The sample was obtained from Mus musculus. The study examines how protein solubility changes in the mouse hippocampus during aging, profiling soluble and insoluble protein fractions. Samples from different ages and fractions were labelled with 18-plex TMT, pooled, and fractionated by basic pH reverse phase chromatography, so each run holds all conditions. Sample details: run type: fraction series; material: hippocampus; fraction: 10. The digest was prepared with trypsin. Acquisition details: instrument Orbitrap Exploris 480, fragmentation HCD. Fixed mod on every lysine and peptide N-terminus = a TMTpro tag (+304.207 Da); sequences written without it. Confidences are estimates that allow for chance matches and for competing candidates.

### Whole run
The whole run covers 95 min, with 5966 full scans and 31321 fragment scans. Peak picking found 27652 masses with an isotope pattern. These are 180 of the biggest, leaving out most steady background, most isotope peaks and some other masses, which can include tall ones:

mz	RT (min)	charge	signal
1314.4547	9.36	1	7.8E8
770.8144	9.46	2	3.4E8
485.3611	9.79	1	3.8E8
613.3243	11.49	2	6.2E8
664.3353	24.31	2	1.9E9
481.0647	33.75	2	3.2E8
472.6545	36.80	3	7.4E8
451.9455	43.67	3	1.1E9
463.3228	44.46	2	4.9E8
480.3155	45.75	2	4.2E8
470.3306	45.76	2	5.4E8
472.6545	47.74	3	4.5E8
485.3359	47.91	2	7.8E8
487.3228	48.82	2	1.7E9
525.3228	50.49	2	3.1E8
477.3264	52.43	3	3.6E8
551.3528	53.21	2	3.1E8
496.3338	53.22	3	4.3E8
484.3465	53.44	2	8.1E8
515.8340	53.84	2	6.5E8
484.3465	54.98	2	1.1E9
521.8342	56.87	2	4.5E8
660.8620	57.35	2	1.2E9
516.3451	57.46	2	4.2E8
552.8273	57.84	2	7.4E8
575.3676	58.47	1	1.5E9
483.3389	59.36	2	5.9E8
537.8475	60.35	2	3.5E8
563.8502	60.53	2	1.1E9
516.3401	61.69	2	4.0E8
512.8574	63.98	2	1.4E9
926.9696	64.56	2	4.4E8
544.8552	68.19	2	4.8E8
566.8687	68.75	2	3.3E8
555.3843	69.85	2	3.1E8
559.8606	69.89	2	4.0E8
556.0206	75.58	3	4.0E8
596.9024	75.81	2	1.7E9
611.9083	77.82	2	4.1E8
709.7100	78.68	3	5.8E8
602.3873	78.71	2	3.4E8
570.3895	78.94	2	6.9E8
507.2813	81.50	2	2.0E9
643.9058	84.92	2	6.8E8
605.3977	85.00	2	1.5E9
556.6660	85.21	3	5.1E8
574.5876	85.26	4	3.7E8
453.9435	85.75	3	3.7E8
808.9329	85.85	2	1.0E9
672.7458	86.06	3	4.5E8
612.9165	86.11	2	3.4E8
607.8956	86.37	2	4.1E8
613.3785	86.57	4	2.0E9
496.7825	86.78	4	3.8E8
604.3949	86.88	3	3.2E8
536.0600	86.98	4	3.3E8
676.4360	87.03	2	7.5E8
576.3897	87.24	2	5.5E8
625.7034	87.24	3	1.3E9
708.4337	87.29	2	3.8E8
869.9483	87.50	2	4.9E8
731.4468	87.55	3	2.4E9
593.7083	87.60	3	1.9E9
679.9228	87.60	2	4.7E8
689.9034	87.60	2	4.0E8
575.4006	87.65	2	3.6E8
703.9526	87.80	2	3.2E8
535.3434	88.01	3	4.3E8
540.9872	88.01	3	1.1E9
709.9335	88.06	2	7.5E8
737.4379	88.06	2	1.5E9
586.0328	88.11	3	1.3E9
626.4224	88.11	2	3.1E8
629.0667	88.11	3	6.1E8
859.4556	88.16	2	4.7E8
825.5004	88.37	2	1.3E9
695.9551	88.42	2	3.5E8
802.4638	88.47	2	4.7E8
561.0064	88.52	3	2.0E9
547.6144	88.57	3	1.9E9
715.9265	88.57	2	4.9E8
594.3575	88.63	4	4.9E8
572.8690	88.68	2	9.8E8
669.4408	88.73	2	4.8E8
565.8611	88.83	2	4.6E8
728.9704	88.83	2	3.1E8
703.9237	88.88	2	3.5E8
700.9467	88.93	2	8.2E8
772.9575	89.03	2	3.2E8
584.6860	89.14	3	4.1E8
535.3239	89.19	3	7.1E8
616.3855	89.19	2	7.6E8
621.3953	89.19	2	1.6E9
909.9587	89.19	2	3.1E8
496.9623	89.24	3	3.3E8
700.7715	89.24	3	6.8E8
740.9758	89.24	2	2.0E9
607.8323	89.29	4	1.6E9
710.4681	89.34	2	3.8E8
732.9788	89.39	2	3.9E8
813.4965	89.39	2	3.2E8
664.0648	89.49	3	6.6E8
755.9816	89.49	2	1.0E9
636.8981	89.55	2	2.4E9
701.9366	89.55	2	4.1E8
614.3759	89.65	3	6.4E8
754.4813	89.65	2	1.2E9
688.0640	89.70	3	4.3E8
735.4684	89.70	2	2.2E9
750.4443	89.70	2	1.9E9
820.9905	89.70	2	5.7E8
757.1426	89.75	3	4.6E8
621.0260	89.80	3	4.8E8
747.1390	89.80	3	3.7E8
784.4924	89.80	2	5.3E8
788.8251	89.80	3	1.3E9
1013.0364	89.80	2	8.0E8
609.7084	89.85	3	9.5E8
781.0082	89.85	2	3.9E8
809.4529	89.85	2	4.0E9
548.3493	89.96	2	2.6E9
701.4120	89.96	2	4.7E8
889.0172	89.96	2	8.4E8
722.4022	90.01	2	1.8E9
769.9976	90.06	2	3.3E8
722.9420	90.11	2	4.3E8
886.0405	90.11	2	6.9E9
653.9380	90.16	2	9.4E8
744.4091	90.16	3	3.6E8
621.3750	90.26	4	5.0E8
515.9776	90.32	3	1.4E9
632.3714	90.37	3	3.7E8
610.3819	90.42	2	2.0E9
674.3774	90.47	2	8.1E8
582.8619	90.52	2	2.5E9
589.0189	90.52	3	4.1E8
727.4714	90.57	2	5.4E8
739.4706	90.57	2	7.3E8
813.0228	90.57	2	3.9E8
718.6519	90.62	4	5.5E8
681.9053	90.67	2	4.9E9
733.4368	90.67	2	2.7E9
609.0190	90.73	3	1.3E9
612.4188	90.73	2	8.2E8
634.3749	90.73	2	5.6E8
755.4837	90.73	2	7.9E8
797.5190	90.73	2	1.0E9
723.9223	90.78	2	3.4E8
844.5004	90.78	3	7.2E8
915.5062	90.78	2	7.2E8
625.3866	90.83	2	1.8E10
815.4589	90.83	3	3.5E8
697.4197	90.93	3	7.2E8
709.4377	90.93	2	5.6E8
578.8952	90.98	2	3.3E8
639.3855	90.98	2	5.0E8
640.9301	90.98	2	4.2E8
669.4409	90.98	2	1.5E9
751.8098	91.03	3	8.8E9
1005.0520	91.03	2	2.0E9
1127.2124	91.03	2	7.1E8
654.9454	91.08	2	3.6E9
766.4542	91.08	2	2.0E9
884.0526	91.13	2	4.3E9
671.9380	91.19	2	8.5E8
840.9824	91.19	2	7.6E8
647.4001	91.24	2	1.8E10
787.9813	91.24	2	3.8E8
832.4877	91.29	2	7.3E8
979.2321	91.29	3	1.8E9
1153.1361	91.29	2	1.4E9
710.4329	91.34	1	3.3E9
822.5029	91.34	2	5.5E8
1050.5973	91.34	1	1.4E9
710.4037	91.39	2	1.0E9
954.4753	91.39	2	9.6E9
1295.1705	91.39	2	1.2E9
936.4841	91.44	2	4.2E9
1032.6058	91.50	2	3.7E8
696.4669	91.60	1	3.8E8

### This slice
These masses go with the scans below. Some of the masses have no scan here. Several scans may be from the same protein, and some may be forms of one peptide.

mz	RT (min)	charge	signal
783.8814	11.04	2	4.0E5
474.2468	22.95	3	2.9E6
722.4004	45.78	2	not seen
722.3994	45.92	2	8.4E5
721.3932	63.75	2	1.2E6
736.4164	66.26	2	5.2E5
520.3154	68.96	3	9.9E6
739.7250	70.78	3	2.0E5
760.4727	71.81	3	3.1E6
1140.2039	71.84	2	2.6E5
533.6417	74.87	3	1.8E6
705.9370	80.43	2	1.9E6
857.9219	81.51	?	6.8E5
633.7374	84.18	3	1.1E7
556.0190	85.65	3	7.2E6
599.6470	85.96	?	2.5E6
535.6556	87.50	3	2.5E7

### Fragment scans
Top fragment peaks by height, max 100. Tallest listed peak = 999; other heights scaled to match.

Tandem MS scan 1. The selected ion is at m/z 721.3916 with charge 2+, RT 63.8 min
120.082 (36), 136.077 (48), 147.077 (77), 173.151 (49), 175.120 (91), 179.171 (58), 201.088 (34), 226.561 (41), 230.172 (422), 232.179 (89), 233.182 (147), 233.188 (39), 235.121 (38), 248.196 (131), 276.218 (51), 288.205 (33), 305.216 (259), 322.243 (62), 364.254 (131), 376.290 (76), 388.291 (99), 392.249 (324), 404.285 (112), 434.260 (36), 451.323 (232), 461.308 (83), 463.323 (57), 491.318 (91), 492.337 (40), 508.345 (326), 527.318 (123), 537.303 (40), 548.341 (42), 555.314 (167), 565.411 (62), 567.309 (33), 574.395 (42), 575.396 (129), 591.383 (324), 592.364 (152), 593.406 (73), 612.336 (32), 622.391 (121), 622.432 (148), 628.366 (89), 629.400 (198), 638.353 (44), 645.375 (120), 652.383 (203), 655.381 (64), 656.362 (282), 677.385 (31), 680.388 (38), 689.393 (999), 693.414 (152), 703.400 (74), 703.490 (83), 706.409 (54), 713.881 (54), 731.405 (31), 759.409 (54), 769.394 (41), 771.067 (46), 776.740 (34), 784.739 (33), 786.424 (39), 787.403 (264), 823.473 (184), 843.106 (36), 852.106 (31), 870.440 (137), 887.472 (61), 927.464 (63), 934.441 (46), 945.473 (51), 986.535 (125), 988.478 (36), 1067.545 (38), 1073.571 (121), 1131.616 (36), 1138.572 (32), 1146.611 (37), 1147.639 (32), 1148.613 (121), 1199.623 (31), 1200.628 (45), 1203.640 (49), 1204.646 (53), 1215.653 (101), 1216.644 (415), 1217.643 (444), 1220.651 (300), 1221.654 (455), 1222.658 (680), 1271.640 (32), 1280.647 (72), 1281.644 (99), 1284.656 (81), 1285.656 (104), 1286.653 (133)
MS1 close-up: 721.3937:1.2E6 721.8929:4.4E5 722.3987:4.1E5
Proposed peptide: SYTMM(+15.99)GK
Reliability: 99%
Protein: Kinesin-like protein KIF1A (Kif1a, P33173) (or a close relative)
Peak identities: 451.323 (y1 +K) | 508.345 (y2 +G) | 655.381 (y3 +M(+15.99)) | 786.424 (y4 +M) | 887.472 (y5 +T) | 392.249 (b1 +S) | 555.314 (b2 +Y) | 656.362 (b3 +T) | 787.403 (b4 +M) | 934.441 (b5 +M(+15.99)) | 491.318 (y2-NH3) | 591.383 (y3-CH4SO) | 823.473 (y5-CH4SO) | 870.440 (y5-NH3) | 986.535 (y6-CH4SO) | 537.303 (b2-H2O) | 638.353 (b3-H2O) | 769.394 (b4-H2O) | 927.464 (b6-CH4SO) | 364.254 (a1) | 527.318 (a2) | 628.366 (a3) | 759.409 (a4) | 689.393 (precursor-CH4SO++) | 136.077 (imm. Y) | 305.216 (intact tag)

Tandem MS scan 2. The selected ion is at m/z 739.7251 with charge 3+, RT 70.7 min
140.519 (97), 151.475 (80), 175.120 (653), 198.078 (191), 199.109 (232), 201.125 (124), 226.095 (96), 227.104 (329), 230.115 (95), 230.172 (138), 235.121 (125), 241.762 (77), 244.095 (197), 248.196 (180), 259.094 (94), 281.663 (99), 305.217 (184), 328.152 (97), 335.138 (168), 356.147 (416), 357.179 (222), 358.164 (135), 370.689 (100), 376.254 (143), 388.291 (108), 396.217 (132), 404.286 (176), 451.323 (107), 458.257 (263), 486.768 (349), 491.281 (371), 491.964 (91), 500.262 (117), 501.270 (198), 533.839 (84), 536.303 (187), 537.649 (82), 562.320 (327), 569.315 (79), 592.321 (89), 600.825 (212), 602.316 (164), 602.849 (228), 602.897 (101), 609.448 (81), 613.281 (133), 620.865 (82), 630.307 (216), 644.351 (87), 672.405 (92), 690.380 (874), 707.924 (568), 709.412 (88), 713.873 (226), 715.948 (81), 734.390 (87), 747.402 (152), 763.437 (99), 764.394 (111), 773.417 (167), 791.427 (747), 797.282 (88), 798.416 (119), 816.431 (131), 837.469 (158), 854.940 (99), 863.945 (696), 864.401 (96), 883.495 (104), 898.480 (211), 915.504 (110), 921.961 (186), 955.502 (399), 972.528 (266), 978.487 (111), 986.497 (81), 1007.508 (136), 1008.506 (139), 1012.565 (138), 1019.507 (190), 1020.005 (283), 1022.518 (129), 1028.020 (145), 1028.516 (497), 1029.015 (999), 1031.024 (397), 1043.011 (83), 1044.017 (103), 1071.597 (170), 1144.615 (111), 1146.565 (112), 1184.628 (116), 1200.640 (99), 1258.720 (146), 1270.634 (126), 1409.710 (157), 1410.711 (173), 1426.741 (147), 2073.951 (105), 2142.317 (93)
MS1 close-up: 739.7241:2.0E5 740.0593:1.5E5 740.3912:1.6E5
Proposed peptide: ADAQTPEEVGPSEASLRR
Reliability: 99%
Protein: Vacuolar ATPase assembly protein VMA22 (Vma22, Q8VE99)
Peak identities: 175.120 (y1 +R) | 915.504 (y8) | 458.257 (y8++) | 972.528 (y9 +G) | 486.768 (y9++) | 1071.597 (y10 +V) | 536.303 (y10++) | 1200.640 (y11 +E) | 600.825 (y11++) | 1426.741 (y13 +PE) | 713.873 (y13++) | 764.394 (y14++ +T) | 863.945 (y16++ +AQ) | 376.254 (b1 +A) | 491.281 (b2 +D) | 562.320 (b3 +A) | 690.380 (b4 +Q) | 791.427 (b5 +T) | 1146.565 (b8 +PEE) | 898.480 (y8-NH3) | 955.502 (y9-NH3) | 1409.710 (y13-NH3) | 854.940 (y16-H2O++) | 773.417 (b5-H2O) | 763.437 (a5) | 328.152 (int(TPE)) | 356.147 (int(PEE)) | 358.164 (int(EEV)) | 305.217 (intact tag) | 1410.711 (y13-NH3 isotope)

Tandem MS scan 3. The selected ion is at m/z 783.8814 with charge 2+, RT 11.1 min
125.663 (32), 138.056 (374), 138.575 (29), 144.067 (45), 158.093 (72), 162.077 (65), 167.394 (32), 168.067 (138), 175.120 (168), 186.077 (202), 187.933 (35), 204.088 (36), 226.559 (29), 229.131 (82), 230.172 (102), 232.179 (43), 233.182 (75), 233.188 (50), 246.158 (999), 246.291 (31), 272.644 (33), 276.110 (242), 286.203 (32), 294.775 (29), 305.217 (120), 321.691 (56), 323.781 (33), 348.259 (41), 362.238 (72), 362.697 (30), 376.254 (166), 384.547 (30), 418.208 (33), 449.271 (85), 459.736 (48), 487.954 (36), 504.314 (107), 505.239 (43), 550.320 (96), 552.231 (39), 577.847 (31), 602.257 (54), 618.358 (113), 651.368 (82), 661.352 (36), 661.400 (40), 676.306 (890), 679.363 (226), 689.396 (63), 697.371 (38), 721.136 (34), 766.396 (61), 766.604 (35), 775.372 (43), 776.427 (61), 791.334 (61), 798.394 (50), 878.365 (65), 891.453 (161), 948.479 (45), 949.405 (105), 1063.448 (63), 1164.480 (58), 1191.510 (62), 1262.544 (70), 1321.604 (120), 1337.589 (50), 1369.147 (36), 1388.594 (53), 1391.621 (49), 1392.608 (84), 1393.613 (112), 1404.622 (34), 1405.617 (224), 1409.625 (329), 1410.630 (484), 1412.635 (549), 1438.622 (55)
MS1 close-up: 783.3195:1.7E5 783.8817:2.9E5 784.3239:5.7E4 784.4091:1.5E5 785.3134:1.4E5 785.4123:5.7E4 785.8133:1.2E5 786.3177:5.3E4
Proposed peptide: AQNASDGNSGDAR
Reliability: 99%
Protein: Immunity-related GTPase family Q protein (Irgq, Q8VIM9)
Peak identities: 175.120 (y1 +R) | 246.158 (y2 +A) | 418.208 (y4 +GD) | 505.239 (y5 +S) | 676.306 (y7 +GN) | 791.334 (y8 +D) | 878.365 (y9 +S) | 949.405 (y10 +A) | 1063.448 (y11 +N) | 1191.510 (y12 +Q) | 376.254 (b1 +A) | 504.314 (b2 +Q) | 618.358 (b3 +N) | 689.396 (b4 +A) | 776.427 (b5 +S) | 891.453 (b6 +D) | 948.479 (b7 +G) | 1321.604 (b11) | 158.093 (y1-NH3) | 229.131 (y2-NH3) | 602.257 (y6-NH3) | 348.259 (a1) | 661.400 (a4) | 775.372 (precursor-NH3++) | 305.217 (intact tag)

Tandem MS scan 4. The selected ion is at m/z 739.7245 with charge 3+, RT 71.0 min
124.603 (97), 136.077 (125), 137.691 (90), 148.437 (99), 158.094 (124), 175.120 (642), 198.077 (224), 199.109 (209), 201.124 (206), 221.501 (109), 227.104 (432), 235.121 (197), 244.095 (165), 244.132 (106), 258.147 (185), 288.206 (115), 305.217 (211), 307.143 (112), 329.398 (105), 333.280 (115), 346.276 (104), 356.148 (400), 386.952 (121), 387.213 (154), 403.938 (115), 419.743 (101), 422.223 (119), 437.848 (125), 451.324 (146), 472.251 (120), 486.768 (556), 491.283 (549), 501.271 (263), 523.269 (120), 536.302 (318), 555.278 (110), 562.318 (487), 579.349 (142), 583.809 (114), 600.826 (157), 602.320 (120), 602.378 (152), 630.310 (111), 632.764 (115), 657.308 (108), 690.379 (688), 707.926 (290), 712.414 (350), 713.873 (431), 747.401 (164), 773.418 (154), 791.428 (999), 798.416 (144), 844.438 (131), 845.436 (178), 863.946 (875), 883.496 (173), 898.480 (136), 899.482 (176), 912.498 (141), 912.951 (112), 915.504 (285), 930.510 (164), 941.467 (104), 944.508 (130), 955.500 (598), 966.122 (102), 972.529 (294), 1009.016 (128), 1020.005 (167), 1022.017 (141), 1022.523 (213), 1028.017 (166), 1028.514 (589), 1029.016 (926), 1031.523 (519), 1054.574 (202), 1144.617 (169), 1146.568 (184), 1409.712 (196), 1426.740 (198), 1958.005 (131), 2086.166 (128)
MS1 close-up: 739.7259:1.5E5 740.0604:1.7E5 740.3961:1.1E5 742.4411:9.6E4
Same precursor as scan 2 and at about the same time. Shared peaks include scan 2's y8, y9, y9++, y10++, y11++, y13, y13++ and y16++.
Proposed peptide: ADAQTPEEVGPSEASLRR
Reliability: 99%
Protein: Vacuolar ATPase assembly protein VMA22 (Vma22, Q8VE99)
Peak identities: 175.120 (y1 +R) | 602.378 (y5) | 915.504 (y8 +PSE) | 972.529 (y9 +G) | 486.768 (y9++) | 536.302 (y10++ +V) | 600.826 (y11++ +E) | 1426.740 (y13 +PE) | 713.873 (y13++) | 863.946 (y16++ +AQT) | 491.283 (b2 +AD) | 562.318 (b3 +A) | 690.379 (b4 +Q) | 791.428 (b5 +T) | 1146.568 (b8 +PEE) | 158.094 (y1-NH3) | 898.480 (y8-NH3) | 955.500 (y9-NH3) | 1054.574 (y10-NH3) | 1409.712 (y13-NH3) | 912.951 (y17-NH3++) | 773.418 (b5-H2O) | 199.109 (int(TP)) | 201.124 (int(SL)) | 227.104 (int(PE)) | 356.148 (int(PEE)) | 305.217 (intact tag)

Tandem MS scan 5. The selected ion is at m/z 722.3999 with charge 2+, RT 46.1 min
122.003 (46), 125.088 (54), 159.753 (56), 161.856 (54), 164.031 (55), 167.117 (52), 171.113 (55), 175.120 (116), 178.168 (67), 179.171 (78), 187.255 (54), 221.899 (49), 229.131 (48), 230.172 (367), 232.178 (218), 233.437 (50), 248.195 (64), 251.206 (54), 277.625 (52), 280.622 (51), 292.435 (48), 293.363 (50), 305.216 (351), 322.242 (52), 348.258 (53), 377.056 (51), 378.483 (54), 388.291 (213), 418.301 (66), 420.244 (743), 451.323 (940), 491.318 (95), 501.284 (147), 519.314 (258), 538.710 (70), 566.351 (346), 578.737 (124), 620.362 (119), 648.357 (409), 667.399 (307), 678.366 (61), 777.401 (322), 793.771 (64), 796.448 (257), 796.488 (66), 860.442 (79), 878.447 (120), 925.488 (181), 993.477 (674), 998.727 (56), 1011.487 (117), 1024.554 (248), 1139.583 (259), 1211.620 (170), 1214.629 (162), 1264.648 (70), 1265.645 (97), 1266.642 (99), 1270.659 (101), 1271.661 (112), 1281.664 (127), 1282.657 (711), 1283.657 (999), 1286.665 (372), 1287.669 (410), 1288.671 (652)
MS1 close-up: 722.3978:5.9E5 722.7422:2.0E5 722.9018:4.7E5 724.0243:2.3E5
Proposed peptide: DVEETDK
Reliability: 99%
Protein: Protocadherin-19 (Pcdh19, Q80TF3)
Peak identities: 451.323 (y1 +K) | 566.351 (y2 +D) | 667.399 (y3 +T) | 796.448 (y4 +E) | 925.488 (y5 +E) | 1024.554 (y6 +V) | 420.244 (b1 +D) | 519.314 (b2 +V) | 648.357 (b3 +E) | 777.401 (b4 +E) | 878.447 (b5 +T) | 993.477 (b6 +D) | 860.442 (b5-H2O) | 491.318 (a2) | 620.362 (a3) | 305.216 (intact tag)

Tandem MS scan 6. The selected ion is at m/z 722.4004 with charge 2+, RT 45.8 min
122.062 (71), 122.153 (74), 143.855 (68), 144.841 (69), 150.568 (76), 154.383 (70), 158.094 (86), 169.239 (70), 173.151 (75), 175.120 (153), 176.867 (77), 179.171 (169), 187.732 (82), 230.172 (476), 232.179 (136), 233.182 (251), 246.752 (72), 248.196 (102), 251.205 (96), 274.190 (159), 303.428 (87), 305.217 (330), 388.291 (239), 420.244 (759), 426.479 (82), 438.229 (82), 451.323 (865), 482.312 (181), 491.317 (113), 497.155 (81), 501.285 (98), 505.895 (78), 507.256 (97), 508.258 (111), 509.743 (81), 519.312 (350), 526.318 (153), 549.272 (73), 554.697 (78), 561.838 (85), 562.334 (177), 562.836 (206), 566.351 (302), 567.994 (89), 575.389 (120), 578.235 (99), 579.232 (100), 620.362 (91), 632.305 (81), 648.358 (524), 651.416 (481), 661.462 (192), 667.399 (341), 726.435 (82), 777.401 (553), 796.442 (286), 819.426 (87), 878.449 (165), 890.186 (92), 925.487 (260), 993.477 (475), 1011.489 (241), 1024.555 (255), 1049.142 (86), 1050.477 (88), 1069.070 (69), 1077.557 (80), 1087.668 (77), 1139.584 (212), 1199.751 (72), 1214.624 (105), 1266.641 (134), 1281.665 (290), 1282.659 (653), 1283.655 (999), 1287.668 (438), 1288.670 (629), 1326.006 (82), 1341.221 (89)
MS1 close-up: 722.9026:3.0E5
The same precursor as scan 5 and at about the same time. Recurring here: that scan's b5, b6, y1, y2, y3, y4, y5 and y6.
Proposed peptide: DVEETDK
Reliability: 99%
Protein: Protocadherin-19 (Pcdh19, Q80TF3)
Peak identities: 451.323 (y1 +K) | 566.351 (y2 +D) | 667.399 (y3 +T) | 796.442 (y4 +E) | 925.487 (y5 +E) | 1024.555 (y6 +V) | 420.244 (b1 +D) | 519.312 (b2 +V) | 648.358 (b3 +E) | 777.401 (b4 +E) | 878.449 (b5 +T) | 993.477 (b6 +D) | 491.317 (a2) | 620.362 (a3) | 305.217 (intact tag)

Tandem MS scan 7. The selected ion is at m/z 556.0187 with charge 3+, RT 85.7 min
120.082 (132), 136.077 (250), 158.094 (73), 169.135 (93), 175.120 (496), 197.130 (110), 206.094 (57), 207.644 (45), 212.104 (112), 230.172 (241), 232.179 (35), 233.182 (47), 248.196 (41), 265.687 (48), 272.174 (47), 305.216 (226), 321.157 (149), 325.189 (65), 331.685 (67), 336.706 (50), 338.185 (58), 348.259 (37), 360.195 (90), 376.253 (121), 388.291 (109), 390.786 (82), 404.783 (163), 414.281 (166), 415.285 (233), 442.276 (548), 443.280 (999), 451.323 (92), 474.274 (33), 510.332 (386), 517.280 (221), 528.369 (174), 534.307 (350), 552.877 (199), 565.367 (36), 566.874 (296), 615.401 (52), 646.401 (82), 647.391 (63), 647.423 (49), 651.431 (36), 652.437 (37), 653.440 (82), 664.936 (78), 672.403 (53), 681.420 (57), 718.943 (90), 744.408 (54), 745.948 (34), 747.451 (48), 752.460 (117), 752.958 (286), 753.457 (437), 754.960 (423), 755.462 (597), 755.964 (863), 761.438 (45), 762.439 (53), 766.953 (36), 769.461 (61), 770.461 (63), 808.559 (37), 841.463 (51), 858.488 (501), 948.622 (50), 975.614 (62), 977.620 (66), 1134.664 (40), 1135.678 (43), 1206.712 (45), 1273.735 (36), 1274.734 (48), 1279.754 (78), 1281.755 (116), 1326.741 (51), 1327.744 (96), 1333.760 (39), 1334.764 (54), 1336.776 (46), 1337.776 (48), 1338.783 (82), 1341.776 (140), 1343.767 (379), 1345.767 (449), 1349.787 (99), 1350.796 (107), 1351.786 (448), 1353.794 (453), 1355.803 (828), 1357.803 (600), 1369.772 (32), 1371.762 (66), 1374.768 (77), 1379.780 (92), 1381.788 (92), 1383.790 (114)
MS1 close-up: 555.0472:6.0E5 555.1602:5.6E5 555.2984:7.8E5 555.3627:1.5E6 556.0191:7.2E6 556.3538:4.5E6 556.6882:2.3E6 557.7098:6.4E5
Proposed peptide: AKPNIPVYR
Reliability: 99%
Protein: N-acetylgalactosamine-6-sulfatase (Galns, Q571E4)
Peak identities: 175.120 (y1 +R) | 338.185 (y2 +Y) | 534.307 (y4 +PV) | 647.391 (y5 +I) | 761.438 (y6 +N) | 858.488 (y7 +P) | 376.253 (b1 +A) | 808.559 (b2 +K) | 404.783 (b2++) | 510.332 (b4++ +PN) | 566.874 (b5++ +I) | 615.401 (b6++ +P) | 664.936 (b7++ +V) | 158.094 (y1-NH3) | 321.157 (y2-NH3) | 517.280 (y4-NH3) | 744.408 (y6-NH3) | 841.463 (y7-NH3) | 348.259 (a1) | 325.189 (int(PNI)) | 360.195 (int(PVY)) | 136.077 (imm. Y) | 305.216 (intact tag)

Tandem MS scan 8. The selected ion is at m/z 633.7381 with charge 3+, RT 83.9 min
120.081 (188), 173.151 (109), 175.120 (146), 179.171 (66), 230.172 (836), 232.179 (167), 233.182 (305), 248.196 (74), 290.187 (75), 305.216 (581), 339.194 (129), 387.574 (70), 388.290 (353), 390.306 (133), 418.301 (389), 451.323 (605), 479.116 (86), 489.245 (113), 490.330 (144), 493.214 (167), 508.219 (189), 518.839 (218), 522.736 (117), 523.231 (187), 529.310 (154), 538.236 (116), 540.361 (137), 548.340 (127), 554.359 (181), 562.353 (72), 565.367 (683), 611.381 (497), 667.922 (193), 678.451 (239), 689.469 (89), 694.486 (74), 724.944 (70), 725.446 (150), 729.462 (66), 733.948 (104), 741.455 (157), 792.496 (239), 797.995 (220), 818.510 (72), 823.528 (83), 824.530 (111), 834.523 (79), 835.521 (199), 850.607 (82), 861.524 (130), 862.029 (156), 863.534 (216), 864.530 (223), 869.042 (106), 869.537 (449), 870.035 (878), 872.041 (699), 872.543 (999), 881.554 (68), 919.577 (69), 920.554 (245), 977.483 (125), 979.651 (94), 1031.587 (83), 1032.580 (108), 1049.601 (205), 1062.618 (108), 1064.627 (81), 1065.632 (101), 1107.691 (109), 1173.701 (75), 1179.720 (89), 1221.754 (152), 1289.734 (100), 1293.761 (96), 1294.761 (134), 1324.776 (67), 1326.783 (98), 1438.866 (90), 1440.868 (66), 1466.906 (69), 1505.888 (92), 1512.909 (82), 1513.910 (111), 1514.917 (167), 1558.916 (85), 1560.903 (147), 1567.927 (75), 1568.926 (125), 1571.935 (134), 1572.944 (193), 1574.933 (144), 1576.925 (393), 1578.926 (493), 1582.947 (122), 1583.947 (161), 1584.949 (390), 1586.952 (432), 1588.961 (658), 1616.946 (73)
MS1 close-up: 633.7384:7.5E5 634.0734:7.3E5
Proposed peptide: LKEGANINK
Reliability: 99%
Protein: Kinesin-like protein KIF1A (Kif1a, P33173) (or a close relative)
Peak identities: 451.323 (y1 +K) | 565.367 (y2 +N) | 678.451 (y3 +I) | 792.496 (y4 +N) | 863.534 (y5 +A) | 920.554 (y6 +G) | 1049.601 (y7 +E) | 741.455 (y8++ +K) | 418.301 (b1 +L) | 850.607 (b2 +K) | 979.651 (b3 +E) | 490.330 (b3++) | 518.839 (b4++ +G) | 554.359 (b5++ +A) | 1221.754 (b6 +N) | 611.381 (b6++) | 667.922 (b7++ +I) | 724.944 (b8++ +N) | 548.340 (y2-NH3) | 1031.587 (y7-H2O) | 1032.580 (y7-NH3) | 390.306 (a1) | 305.216 (intact tag) | 864.530 (y5 isotope)

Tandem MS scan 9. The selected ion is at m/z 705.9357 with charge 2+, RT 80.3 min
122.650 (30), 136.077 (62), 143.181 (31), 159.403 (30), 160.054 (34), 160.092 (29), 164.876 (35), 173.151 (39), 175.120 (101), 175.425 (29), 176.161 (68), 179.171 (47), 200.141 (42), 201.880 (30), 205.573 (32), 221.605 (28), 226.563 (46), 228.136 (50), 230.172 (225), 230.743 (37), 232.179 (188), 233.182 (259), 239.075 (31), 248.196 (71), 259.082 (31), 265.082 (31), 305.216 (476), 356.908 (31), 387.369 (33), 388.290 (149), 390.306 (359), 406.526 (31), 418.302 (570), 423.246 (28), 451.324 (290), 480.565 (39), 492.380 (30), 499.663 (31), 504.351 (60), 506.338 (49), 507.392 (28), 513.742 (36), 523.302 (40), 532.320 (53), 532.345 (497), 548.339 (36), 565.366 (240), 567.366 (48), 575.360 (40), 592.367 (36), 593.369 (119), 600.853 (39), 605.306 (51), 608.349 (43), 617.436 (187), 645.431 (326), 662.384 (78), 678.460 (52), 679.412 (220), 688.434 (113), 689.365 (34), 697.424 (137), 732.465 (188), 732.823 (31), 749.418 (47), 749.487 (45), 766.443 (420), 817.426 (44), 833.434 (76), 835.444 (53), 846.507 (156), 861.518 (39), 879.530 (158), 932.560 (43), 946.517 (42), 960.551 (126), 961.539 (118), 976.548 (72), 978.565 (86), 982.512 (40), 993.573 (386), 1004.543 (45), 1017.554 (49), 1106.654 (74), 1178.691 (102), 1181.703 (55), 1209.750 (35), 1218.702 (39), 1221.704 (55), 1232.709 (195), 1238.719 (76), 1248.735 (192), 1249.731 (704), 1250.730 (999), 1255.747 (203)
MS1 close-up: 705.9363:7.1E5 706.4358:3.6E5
Proposed peptide: INLSNNK
Reliability: 99%
Protein: Slit homolog 1 protein (Slit1, Q80TR4)
Peak identities: 451.324 (y1 +K) | 565.366 (y2 +N) | 679.412 (y3 +N) | 766.443 (y4 +S) | 879.530 (y5 +L) | 993.573 (y6 +N) | 418.302 (b1 +I) | 532.345 (b2 +N) | 645.431 (b3 +L) | 732.465 (b4 +S) | 846.507 (b5 +N) | 960.551 (b6 +N) | 548.339 (y2-NH3) | 662.384 (y3-NH3) | 749.418 (y4-NH3) | 861.518 (y5-H2O) | 976.548 (y6-NH3) | 390.306 (a1) | 504.351 (a2) | 617.436 (a3) | 932.560 (a6) | 697.424 (precursor-NH3++) | 200.141 (int(NL-CO)) | 228.136 (int(NL)) | 305.216 (intact tag)

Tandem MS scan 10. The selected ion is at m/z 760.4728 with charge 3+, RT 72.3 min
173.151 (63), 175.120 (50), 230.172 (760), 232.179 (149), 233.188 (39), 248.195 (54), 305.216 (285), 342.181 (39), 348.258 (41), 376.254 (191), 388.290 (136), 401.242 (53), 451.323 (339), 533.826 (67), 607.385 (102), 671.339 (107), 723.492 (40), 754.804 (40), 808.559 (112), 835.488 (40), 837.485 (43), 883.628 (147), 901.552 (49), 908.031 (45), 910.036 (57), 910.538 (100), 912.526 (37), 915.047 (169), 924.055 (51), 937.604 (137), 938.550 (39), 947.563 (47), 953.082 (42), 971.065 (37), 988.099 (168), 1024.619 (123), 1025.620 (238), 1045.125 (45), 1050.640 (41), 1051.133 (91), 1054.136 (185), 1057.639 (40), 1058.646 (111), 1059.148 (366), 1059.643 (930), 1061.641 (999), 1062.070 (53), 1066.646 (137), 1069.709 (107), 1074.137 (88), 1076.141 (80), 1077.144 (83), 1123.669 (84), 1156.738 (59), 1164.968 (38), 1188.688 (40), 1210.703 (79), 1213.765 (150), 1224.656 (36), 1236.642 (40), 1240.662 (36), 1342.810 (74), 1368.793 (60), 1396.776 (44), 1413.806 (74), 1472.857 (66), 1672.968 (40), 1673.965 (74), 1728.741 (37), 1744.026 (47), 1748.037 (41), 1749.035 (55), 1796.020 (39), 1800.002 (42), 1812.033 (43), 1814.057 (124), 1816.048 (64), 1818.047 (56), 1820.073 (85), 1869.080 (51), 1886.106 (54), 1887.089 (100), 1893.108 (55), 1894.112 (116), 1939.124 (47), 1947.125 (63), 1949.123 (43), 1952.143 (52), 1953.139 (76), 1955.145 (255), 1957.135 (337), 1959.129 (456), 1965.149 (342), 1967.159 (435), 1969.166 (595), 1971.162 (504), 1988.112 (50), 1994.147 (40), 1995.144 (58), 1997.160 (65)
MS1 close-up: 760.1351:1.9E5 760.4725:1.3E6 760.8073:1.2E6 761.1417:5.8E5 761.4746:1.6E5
Proposed peptide: AKEEGSWKK
Reliability: 99%
Protein: Sodium/potassium-transporting ATPase subunit beta-1 (Atp1b1, P14094)
Peak identities: 451.323 (y1 +K) | 883.628 (y2 +K) | 1069.709 (y3 +W) | 1156.738 (y4 +S) | 1213.765 (y5 +G) | 607.385 (y5++) | 1342.810 (y6 +E) | 376.254 (b1 +A) | 808.559 (b2 +K) | 937.604 (b3 +E) | 1066.646 (b4 +E) | 533.826 (b4++) | 1123.669 (b5 +G) | 1210.703 (b6 +S) | 1396.776 (b7 +W) | 915.047 (b8++ +K) | 348.258 (a1) | 1368.793 (a7) | 754.804 (precursor-NH3+++) | 305.216 (intact tag)

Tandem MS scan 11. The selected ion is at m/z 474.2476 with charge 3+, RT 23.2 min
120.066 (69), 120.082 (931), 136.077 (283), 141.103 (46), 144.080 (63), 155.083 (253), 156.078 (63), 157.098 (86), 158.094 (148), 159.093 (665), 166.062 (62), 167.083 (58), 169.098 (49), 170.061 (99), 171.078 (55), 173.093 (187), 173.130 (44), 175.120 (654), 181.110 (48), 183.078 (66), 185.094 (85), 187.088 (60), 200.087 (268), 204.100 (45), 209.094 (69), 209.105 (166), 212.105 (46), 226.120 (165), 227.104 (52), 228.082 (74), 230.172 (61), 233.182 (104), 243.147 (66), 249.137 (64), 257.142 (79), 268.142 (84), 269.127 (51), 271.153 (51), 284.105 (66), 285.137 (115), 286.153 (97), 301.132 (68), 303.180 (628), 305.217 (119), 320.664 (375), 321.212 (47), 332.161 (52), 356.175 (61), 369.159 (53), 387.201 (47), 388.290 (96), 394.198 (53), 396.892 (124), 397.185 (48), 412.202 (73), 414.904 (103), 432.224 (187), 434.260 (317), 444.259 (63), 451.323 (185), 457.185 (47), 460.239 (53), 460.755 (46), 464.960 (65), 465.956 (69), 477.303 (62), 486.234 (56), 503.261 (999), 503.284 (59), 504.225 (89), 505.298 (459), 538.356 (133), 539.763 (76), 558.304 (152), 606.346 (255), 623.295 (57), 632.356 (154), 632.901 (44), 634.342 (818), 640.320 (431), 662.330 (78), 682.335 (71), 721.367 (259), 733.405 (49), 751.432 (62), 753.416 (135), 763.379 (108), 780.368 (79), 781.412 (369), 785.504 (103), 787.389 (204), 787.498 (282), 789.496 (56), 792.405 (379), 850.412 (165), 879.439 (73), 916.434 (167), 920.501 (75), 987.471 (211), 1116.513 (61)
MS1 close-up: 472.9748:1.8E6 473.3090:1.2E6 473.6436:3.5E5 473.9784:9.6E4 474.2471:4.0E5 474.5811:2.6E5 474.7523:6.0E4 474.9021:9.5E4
Proposed peptide: EAEFHAEQR
Reliability: 99%
Protein: Protein unc-79 homolog (Unc79, Q0KK59)
Peak identities: 175.120 (y1 +R) | 303.180 (y2 +Q) | 432.224 (y3 +E) | 503.261 (y4 +A) | 640.320 (y5 +H) | 320.664 (y5++) | 787.389 (y6 +F) | 394.198 (y6++) | 916.434 (y7 +E) | 987.471 (y8 +A) | 434.260 (b1 +E) | 505.298 (b2 +A) | 634.342 (b3 +E) | 781.412 (b4 +F) | 158.094 (y1-NH3) | 286.153 (y2-NH3) | 486.234 (y4-NH3) | 623.295 (y5-NH3) | 477.303 (a2) | 606.346 (a3) | 753.416 (a4) | 181.110 (int(HA-CO)) | 209.105 (int(HA)) | 257.142 (int(FH-CO)) | 285.137 (int(FH)) | 356.175 (int(FHA)) | 120.082 (imm. F) | 305.217 (intact tag)

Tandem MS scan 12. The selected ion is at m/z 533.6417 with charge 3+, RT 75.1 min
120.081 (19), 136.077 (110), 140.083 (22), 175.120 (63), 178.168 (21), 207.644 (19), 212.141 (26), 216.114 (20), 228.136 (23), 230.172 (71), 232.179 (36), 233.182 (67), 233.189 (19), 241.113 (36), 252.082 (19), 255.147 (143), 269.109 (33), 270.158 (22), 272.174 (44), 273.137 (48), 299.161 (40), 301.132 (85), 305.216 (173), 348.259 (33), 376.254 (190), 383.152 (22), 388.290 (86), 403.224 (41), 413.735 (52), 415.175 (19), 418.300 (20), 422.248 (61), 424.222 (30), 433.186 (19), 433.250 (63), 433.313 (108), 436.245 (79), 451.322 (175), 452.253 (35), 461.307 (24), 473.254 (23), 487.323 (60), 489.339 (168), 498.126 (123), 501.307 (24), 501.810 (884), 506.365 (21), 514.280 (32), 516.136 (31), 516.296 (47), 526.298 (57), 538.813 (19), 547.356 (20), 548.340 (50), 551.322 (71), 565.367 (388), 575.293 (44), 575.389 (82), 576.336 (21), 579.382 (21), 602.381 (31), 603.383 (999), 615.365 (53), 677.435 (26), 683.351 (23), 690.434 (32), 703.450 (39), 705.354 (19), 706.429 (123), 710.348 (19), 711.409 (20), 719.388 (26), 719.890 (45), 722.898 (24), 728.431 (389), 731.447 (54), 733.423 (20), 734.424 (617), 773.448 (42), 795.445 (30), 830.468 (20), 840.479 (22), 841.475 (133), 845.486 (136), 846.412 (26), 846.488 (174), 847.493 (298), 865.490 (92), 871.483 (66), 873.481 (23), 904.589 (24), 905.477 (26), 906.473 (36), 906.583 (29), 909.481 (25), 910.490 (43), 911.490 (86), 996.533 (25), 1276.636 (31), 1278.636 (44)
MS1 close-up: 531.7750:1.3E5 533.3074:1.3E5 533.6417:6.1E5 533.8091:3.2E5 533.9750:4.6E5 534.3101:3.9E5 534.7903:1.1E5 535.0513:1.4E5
Proposed peptide: ALNMHYNK
Reliability: 99%
Protein: Prospero homeobox protein 1 (Prox1, P48437)
Peak identities: 451.322 (y1 +K) | 565.367 (y2 +N) | 728.431 (y3 +Y) | 865.490 (y4 +H) | 433.250 (y4++) | 996.533 (y5 +M) | 376.254 (b1 +A) | 489.339 (b2 +L) | 603.383 (b3 +N) | 734.424 (b4 +M) | 871.483 (b5 +H) | 436.245 (b5++) | 433.313 (y1-H2O) | 547.356 (y2-H2O) | 548.340 (y2-NH3) | 711.409 (y3-NH3) | 348.259 (a1) | 575.389 (a3) | 706.429 (a4) | 228.136 (int(LN)) | 241.113 (int(MH-CO)) | 269.109 (int(MH)) | 273.137 (int(HY-CO)) | 301.132 (int(HY)) | 383.152 (int(NMH)) | 415.175 (int(HYN)) | 136.077 (imm. Y) | 305.216 (intact tag)

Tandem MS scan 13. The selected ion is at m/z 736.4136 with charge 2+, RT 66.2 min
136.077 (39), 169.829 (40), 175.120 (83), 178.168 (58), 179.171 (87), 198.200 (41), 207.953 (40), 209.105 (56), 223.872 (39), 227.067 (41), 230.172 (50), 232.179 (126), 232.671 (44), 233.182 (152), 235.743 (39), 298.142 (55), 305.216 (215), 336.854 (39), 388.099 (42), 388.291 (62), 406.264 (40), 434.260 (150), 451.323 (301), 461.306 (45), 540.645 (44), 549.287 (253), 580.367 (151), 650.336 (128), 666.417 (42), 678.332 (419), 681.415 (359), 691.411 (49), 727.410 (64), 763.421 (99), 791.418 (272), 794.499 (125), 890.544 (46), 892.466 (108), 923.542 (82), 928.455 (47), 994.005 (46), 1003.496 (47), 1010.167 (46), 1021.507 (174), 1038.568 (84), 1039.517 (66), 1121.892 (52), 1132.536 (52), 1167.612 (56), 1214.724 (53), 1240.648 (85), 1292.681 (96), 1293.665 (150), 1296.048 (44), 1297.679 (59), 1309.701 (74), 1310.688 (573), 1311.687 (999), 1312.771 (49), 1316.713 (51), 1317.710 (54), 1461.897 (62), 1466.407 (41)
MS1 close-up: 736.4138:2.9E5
Proposed peptide: EDEITEK
Reliability: 50%
Other contenders: EDELTEK 50%
Leucine and isoleucine cannot be told apart here.
Protein: Nucleolar protein 58 (Nop58, Q6DFW4) (or a close relative)
Peak identities (first sequence): 451.323 (y1 +K) | 580.367 (y2 +E) | 681.415 (y3 +T) | 794.499 (y4 +I) | 923.542 (y5 +E) | 1038.568 (y6 +D) | 434.260 (b1 +E) | 549.287 (b2 +D) | 678.332 (b3 +E) | 791.418 (b4 +I) | 892.466 (b5 +T) | 1021.507 (b6 +E) | 1003.496 (b6-H2O) | 406.264 (a1) | 650.336 (a3) | 763.421 (a4) | 727.410 (precursor-H2O++) | 305.216 (intact tag)

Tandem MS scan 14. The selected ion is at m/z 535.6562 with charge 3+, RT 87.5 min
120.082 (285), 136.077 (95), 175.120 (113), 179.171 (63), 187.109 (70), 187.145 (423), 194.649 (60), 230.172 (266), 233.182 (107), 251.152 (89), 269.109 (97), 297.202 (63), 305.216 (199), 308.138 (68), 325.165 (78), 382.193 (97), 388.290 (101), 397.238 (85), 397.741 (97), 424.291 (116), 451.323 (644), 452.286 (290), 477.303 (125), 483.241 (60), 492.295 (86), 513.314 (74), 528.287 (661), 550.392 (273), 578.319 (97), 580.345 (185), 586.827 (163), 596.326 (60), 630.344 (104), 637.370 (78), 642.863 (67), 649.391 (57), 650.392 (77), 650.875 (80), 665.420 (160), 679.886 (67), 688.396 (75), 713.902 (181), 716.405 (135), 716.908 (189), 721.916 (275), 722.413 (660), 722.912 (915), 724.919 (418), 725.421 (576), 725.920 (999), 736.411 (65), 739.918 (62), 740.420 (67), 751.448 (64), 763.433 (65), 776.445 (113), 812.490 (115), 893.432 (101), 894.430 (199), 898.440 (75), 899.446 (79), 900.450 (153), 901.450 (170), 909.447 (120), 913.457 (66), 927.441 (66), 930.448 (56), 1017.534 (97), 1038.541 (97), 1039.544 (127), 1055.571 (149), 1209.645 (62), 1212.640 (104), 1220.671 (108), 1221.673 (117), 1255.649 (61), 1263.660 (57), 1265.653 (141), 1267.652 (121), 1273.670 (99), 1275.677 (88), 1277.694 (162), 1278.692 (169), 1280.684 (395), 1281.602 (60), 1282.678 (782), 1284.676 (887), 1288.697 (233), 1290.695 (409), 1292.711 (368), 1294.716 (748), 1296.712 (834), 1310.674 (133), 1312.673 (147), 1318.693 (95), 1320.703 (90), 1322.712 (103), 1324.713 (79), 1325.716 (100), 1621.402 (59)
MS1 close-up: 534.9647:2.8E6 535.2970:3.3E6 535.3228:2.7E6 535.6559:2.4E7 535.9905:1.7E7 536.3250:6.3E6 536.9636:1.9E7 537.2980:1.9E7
Proposed peptide: FQGRFDVK
Reliability: 99%
Protein: Sodium/potassium-transporting ATPase subunit beta-1 (Atp1b1, P14094)
Peak identities: 451.323 (y1 +K) | 550.392 (y2 +V) | 665.420 (y3 +D) | 812.490 (y4 +F) | 513.314 (y6++ +GR) | 452.286 (b1 +F) | 580.345 (b2 +Q) | 637.370 (b3 +G) | 397.238 (b4++ +R) | 1055.571 (b6 +FD) | 528.287 (b6++) | 397.741 (y4-H2O++) | 776.445 (b4-NH3) | 1038.541 (b6-NH3) | 424.291 (a1) | 120.082 (imm. F) | 305.216 (intact tag)

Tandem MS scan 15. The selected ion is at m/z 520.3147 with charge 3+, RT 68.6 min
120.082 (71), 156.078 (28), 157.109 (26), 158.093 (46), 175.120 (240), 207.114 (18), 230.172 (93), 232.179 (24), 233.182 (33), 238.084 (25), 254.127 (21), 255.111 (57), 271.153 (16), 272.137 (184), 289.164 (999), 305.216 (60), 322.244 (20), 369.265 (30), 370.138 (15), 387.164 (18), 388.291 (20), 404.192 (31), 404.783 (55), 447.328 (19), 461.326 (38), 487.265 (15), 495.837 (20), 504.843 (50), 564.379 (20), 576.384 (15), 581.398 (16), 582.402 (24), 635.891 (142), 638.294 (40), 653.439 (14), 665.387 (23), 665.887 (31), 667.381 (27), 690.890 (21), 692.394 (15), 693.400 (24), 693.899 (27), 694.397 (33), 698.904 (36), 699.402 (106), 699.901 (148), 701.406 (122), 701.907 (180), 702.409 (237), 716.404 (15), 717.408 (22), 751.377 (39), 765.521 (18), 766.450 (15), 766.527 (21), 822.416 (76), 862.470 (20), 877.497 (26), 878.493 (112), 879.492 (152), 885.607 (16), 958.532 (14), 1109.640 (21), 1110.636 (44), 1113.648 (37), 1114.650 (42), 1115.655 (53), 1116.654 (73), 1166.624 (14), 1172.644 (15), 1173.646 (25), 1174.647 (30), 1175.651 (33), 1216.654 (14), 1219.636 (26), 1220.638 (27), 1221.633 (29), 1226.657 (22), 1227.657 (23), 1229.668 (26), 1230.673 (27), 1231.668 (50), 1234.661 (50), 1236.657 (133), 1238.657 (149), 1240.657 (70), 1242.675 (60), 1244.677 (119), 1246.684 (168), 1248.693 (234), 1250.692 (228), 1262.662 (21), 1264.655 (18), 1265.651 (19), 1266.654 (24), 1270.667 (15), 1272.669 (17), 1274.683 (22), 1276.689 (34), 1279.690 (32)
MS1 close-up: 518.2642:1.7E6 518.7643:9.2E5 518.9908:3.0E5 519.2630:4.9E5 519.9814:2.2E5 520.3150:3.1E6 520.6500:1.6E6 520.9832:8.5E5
Proposed peptide: KALSFDNR
Reliability: 99%
Protein: Protein kinase C epsilon type (Prkce, P16054)
Peak identities: 175.120 (y1 +R) | 289.164 (y2 +N) | 404.192 (y3 +D) | 638.294 (y5 +SF) | 751.377 (y6 +L) | 822.416 (y7 +A) | 369.265 (b1++ +K) | 404.783 (b2++ +A) | 461.326 (b3++ +L) | 504.843 (b4++ +S) | 635.891 (b6++ +FD) | 157.109 (y1-H2O) | 158.093 (y1-NH3) | 271.153 (y2-H2O) | 272.137 (y2-NH3) | 387.164 (y3-NH3) | 495.837 (b4-H2O++) | 120.082 (imm. F) | 305.216 (intact tag)

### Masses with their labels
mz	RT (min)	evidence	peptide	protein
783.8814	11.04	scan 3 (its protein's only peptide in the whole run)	AQNASDGNSGDAR	Irgq (rests on one peptide)
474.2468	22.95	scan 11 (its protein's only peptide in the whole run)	EAEFHAEQR	Unc79 (rests on one peptide)
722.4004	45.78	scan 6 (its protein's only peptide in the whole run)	DVEETDK	Pcdh19 (rests on one peptide)
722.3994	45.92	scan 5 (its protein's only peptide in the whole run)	DVEETDK	Pcdh19 (rests on one peptide)
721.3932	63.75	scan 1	SYTMM(+15.99)GK	Kif1a (or a close relative)
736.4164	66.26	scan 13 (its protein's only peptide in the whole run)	EDEITEK (I or L uncertain)	Nop58 (or a close relative) (rests on one peptide)
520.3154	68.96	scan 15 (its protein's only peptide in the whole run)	KALSFDNR	Prkce (rests on one peptide)
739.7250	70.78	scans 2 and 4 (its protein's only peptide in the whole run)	ADAQTPEEVGPSEASLRR	Vma22 (rests on one peptide)
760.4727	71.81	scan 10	AKEEGSWKK	Atp1b1
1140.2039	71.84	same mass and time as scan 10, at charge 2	AKEEGSWKK	Atp1b1
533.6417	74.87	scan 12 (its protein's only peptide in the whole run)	ALNMHYNK	Prox1 (rests on one peptide)
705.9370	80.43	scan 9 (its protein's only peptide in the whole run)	INLSNNK	Slit1 (rests on one peptide)
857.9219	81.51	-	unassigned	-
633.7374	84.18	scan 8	LKEGANINK	Kif1a (or a close relative)
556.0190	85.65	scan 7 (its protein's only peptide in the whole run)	AKPNIPVYR	Galns (rests on one peptide)
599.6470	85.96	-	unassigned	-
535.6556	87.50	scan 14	FQGRFDVK	Atp1b1

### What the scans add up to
- Scans 1 and 8: 2 peptides of Kinesin-like protein KIF1A (Kif1a, P33173). These scans cover residues 104-110 and 265-273 of its 1695 residues. Each could also come from a close relative.
- Scans 10 and 14: 2 peptides of Sodium/potassium-transporting ATPase subunit beta-1 (Atp1b1, P14094). These scans cover residues 6-14 and 292-299 of its 304 residues.